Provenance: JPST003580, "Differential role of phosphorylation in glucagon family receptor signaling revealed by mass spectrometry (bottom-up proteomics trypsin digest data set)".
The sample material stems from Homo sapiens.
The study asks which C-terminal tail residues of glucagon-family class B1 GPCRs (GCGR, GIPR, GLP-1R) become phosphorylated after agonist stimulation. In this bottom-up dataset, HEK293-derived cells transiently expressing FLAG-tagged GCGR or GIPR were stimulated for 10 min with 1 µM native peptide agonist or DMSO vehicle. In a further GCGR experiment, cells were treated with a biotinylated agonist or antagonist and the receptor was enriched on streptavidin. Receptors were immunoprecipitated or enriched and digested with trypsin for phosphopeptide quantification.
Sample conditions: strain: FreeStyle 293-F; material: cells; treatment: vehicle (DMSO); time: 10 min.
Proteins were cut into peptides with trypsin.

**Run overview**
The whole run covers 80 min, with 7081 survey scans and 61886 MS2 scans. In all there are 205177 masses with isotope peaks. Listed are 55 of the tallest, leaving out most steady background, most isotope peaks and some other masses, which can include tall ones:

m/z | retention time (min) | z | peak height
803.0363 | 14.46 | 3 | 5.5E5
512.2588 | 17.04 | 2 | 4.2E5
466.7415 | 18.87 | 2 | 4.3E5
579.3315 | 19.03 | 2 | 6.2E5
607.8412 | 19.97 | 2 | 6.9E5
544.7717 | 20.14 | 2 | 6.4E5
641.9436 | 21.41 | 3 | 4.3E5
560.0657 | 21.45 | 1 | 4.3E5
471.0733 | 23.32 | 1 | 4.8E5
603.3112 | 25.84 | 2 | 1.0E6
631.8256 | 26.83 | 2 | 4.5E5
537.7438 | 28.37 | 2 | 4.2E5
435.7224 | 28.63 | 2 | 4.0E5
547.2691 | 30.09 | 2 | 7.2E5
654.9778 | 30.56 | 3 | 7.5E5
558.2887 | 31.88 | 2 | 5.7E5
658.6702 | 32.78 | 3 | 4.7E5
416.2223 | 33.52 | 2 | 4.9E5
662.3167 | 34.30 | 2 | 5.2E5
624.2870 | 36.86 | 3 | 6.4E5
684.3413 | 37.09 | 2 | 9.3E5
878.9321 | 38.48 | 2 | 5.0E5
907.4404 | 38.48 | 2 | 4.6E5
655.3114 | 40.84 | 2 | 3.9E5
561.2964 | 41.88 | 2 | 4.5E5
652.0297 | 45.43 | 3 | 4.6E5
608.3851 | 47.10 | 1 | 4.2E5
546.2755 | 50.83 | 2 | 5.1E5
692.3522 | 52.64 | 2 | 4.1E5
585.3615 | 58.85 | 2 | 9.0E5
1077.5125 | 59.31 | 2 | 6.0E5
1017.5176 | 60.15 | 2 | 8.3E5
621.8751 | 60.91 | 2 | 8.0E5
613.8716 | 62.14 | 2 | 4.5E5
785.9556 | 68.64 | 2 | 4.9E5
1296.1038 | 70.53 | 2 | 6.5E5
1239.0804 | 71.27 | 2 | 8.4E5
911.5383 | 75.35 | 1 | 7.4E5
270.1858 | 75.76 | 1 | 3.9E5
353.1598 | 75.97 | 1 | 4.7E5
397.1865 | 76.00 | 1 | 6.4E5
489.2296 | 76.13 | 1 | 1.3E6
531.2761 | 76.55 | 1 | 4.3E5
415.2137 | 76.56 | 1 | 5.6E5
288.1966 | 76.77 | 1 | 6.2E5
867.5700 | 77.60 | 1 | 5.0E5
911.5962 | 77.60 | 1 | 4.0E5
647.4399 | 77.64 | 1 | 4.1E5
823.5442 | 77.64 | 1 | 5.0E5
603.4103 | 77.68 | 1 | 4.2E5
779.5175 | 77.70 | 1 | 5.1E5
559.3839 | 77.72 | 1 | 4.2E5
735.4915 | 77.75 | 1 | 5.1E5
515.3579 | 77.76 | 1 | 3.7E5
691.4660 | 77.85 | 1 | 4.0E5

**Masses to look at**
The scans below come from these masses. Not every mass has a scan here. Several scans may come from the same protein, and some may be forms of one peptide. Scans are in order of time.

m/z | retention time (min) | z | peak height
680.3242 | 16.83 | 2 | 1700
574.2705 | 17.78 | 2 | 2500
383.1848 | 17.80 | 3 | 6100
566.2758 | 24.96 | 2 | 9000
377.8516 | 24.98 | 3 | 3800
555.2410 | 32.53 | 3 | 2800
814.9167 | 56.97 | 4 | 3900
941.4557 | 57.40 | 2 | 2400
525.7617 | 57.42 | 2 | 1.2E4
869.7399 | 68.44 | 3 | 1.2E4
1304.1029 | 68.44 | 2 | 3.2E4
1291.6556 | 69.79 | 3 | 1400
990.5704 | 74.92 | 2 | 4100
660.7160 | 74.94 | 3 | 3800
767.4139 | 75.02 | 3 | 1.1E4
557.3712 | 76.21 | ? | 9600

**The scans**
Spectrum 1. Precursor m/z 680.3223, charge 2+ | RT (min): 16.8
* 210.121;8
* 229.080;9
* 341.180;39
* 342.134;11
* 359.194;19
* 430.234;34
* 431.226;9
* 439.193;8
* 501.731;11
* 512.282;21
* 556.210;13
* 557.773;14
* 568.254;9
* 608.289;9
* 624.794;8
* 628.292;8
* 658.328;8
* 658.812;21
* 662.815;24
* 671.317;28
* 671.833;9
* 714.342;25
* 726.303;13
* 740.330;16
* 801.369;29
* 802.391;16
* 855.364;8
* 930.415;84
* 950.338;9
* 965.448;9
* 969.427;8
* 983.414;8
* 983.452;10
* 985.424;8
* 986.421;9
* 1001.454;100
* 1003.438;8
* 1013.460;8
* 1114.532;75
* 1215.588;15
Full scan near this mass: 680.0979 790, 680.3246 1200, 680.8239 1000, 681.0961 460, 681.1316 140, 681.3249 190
Candidate sequences: {"(+57.02)-STLAESSDHVEK": 0.85, "anything else": 0.15}
Fragment assignments: 341.180 is b3-18, 359.194 is b3, 430.234 is b4, 439.193 is int. SDHV, 512.282 is y4, 557.773 is y10^2, 608.289 is y11^2, 628.292 is b6-18, 671.317 is precursor-18^2, 714.342 is y6, 801.369 is y7, 930.415 is y8, 983.452 is y9-18, 985.424 is b9, 986.421 is b9 M+1, 1001.454 is y9, 1114.532 is y10, 1215.588 is y11

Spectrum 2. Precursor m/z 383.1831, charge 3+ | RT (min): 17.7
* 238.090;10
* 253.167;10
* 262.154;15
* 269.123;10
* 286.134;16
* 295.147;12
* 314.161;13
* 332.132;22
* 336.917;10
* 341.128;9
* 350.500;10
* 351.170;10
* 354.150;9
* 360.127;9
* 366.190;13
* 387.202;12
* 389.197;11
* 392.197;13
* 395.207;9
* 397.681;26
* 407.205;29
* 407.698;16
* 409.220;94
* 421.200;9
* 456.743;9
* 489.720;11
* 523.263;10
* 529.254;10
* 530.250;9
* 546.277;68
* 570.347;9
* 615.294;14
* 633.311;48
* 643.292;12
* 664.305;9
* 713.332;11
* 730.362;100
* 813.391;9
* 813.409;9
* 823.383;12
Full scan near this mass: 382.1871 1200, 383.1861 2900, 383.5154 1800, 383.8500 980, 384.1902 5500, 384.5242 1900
Candidate sequences: {"NGVM(+15.99)PSHFSR": 0.99}
Fragment assignments: 262.154 is y2, 392.197 is y3-17, 409.220 is y3, 529.254 is y4-17, 546.277 is y4, 615.294 is y5-18, 633.311 is y5, 713.332 is y6-17, 730.362 is y6

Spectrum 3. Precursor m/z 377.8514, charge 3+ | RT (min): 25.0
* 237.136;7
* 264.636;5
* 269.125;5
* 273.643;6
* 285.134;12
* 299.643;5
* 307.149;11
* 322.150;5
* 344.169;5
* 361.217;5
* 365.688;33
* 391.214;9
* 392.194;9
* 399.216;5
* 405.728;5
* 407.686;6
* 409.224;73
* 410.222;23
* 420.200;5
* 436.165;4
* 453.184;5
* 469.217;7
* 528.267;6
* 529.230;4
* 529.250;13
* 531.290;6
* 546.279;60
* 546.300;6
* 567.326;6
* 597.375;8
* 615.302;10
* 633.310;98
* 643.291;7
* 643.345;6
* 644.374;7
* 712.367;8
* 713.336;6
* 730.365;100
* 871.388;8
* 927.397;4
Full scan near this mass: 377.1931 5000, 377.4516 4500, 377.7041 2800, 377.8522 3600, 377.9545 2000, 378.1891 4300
Against scan 2, this peptide measures about 16.00 Da lighter. The peaks in common include that scan's y3, y4, y5 and y6.
Candidate sequences: {"NGVMPSHFSR": 0.90}
Fragment assignments: 264.636 is y4-18^2, 273.643 is y4^2, 285.134 is int. HF, 322.150 is int. PSH, 365.688 is y6^2, 391.214 is y3-18, 392.194 is y3-17, 409.224 is y3, 469.217 is int. PSHF, 528.267 is y4-18, 529.250 is y4-17, 546.279 is y4, 615.302 is y5-18, 633.310 is y5, 713.336 is y6-17, 730.365 is y6

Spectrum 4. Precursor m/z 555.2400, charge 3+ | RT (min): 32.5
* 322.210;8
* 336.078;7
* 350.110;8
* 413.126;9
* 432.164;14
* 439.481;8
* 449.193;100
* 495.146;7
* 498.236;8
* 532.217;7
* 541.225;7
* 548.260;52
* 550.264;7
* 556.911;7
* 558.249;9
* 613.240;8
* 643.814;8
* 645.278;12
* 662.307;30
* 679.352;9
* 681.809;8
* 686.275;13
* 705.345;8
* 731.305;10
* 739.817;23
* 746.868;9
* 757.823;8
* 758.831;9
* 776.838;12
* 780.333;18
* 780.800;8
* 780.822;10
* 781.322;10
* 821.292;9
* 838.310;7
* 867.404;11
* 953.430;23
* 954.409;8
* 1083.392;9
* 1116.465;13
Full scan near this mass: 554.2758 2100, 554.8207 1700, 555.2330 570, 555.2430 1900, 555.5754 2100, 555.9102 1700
Candidate sequences: {"NAC(+57.02)DHLSGFNVC(+57.02)NR": 0.90}
Fragment assignments: 413.126 is int. C(+57.02)DH, 432.164 is y3-17, 449.193 is y3, 548.260 is y4, 645.278 is y5-17, 662.307 is y5, 731.305 is y12-17^2, 739.817 is y12^2, 838.310 is b8-17, 953.430 is y8, 1116.465 is b10

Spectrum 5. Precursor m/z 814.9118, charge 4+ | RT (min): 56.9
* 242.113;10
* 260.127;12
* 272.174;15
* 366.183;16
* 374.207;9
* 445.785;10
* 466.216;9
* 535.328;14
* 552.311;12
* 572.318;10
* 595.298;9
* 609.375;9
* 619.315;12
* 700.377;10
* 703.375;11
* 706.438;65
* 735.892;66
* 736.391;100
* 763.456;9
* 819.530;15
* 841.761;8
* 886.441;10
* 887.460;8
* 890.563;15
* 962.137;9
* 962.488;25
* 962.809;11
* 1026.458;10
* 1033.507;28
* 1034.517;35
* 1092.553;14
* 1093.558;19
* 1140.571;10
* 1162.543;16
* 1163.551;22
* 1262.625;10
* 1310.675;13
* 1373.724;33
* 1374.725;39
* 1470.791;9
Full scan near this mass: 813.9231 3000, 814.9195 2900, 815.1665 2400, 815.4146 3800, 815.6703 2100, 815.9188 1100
Candidate sequences: unidentified

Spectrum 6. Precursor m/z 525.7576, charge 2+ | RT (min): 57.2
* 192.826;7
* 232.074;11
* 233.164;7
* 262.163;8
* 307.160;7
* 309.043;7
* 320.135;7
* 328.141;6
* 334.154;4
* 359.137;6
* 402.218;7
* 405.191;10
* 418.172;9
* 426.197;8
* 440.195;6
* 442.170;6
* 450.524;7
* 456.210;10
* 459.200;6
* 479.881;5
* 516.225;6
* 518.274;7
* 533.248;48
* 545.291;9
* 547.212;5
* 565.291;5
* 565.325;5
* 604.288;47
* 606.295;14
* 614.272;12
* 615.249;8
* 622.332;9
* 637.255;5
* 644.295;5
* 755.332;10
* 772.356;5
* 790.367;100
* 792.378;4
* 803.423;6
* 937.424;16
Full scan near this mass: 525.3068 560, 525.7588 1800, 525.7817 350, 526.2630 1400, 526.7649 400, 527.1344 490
Candidate sequences: {"FLQSGPC(+57.02)NK": 0.60, "anything else": 0.40}
Fragment assignments: 233.164 is a2, 644.295 is y6-18, 772.356 is b7-18, 790.367 is b7

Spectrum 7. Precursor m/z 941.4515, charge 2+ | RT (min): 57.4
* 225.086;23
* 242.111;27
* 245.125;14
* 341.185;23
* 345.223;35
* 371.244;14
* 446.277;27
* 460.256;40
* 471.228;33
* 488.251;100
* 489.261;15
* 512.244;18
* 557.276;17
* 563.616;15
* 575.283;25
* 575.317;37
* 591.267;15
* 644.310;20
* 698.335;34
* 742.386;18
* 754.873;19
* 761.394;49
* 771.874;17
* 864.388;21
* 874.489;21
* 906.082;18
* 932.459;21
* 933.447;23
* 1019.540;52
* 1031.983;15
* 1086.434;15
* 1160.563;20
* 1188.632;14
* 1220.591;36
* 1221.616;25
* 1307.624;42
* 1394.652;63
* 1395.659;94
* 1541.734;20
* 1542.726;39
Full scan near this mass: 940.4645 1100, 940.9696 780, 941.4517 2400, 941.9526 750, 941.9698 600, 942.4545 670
Candidate sequences: {"(+57.02)-SPVFSSSDGSLWETVAR": 0.70, "anything else": 0.30}
Fragment assignments: 242.111 is b2, 341.185 is b3, 345.223 is y3, 446.277 is y4, 460.256 is a4, 488.251 is b4, 557.276 is b5-18, 575.283 is b5, 575.317 is y5, 644.310 is b6-18, 761.394 is y6, 864.388 is b8, 874.489 is y7, 932.459 is precursor-18^2, 1220.591 is y11, 1307.624 is y12, 1394.652 is y13, 1395.659 is y13 M+1, 1541.734 is y14

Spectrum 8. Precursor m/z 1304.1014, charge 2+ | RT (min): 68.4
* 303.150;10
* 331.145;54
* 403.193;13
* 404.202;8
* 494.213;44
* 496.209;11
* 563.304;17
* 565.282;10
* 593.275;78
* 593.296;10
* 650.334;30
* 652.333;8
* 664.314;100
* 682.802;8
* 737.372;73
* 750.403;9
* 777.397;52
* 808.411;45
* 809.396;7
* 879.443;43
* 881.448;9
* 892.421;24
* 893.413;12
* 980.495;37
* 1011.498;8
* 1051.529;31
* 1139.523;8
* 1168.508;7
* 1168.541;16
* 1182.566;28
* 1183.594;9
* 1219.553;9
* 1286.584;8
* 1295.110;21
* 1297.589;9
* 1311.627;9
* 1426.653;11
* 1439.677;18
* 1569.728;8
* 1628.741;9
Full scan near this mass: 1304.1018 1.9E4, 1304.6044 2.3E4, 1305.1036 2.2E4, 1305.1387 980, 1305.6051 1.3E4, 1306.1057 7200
Candidate sequences: {"(+57.02)-LC(+57.02)YVALDFEQEMATAASSSSLEK": 0.90}
Fragment assignments: 303.150 is a2, 331.145 is b2, 494.213 is b3, 563.304 is y5, 565.282 is a4, 593.275 is b4, 650.334 is y6, 664.314 is b5, 737.372 is y7, 777.397 is b6, 808.411 is y8, 879.443 is y9, 892.421 is b7, 980.495 is y10, 1051.529 is y11, 1168.541 is b9, 1182.566 is y12, 1295.110 is precursor-18^2, 1311.627 is y13, 1439.677 is y14

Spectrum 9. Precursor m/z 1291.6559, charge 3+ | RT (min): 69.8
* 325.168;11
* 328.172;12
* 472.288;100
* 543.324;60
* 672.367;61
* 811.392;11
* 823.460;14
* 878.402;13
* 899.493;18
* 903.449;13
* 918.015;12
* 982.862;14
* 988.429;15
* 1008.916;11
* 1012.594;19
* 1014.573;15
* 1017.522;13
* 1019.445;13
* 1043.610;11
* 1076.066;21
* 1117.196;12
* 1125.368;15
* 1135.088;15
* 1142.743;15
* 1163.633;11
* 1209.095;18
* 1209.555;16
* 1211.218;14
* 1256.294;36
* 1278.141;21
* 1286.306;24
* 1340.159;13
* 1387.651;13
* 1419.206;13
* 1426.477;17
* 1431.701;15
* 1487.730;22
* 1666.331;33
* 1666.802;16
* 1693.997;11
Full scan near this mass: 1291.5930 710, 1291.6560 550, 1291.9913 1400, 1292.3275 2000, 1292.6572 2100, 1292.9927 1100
Candidate sequences: unidentified

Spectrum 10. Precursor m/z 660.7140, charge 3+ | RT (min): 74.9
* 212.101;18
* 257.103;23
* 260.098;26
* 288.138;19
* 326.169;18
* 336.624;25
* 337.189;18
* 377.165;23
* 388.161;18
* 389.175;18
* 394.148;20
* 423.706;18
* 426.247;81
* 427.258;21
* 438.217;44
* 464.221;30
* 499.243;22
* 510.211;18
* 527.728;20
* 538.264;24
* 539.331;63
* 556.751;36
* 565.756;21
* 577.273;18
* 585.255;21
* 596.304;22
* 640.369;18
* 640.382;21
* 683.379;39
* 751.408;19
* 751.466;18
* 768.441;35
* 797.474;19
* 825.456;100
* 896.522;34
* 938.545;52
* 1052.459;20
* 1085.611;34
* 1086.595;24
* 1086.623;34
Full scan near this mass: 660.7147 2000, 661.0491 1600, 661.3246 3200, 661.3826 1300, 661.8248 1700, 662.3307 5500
Candidate sequences: {"AQGLELALVFLGQTLGPPR": 0.99}
Fragment assignments: 426.247 is y4, 427.258 is int. LELA, 499.243 is b5, 539.331 is y5, 640.382 is y6, 683.379 is b7, 751.408 is y7-17, 768.441 is y7, 825.456 is y8, 938.545 is y9, 1085.611 is y10, 1086.623 is y10 M+1

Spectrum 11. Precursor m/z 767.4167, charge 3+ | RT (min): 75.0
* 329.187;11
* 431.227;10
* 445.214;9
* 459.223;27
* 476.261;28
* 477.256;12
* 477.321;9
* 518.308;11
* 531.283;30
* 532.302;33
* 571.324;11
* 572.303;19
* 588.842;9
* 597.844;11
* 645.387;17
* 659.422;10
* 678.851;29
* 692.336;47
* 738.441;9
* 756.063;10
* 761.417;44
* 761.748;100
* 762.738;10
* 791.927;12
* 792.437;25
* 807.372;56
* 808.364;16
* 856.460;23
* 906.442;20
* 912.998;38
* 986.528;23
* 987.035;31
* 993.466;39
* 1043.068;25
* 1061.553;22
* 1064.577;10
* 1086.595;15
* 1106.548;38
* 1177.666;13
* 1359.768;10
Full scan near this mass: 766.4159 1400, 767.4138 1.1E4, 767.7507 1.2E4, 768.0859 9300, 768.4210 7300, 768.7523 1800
Candidate sequences: {"QSLFLELLHILSVDSEGFPR": 0.99}
Fragment assignments: 329.187 is b3, 445.214 is y8-17^2, 459.223 is b4-17, 476.261 is y4, 477.321 is int. LLHI, 532.302 is b9-18^2, 571.324 is b5-18, 572.303 is b5-17, 588.842 is b10-18^2, 597.844 is b10^2, 645.387 is b11-18^2, 678.851 is y12^2, 692.336 is y6, 738.441 is b13-18^2, 761.417 is precursor-18^3, 761.748 is precursor-17^3, 791.927 is y14^2, 807.372 is y7, 856.460 is y15^2, 906.442 is y8, 912.998 is b16^2, 986.528 is y17^2, 987.035 is y17^2 M+1, 993.466 is y9, 1043.068 is y18^2, 1064.577 is b9-17, 1086.595 is y19^2, 1106.548 is y10, 1177.666 is b10-17

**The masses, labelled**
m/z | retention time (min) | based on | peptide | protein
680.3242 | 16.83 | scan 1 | (+57.02)-STLAESSDHVEK | BRAT1
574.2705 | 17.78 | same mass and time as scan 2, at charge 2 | NGVM(+15.99)PSHFSR | RPS19
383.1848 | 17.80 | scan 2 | NGVM(+15.99)PSHFSR | RPS19
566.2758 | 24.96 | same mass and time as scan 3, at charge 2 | NGVMPSHFSR | RPS19
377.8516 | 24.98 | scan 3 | NGVMPSHFSR | RPS19
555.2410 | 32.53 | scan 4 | NAC(+57.02)DHLSGFNVC(+57.02)NR | SF3B6
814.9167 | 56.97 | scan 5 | no label | -
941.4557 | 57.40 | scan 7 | (+57.02)-SPVFSSSDGSLWETVAR (uncertain) | BRAT1, if the peptide is right
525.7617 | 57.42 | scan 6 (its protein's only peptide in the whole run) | FLQSGPC(+57.02)NK (uncertain) | BRWD3, if the peptide is right (rests on one peptide)
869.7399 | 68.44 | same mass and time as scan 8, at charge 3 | (+57.02)-LC(+57.02)YVALDFEQEMATAASSSSLEK | ACTB (or a close relative)
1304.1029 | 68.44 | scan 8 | (+57.02)-LC(+57.02)YVALDFEQEMATAASSSSLEK | ACTB (or a close relative)
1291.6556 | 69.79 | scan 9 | no label | -
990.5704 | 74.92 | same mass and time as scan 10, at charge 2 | AQGLELALVFLGQTLGPPR | BRAT1
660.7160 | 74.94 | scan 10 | AQGLELALVFLGQTLGPPR | BRAT1
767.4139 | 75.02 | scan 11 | QSLFLELLHILSVDSEGFPR | BRAT1
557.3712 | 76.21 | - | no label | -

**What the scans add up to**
- Scans 1, 10 and 11: 3 peptides of Integrator complex assembly factor BRAT1 (BRAT1, Q6PJG6). These scans cover residues 590-609, 652-670 and 786-797 of its 821 residues. Scan 7 may belong here too.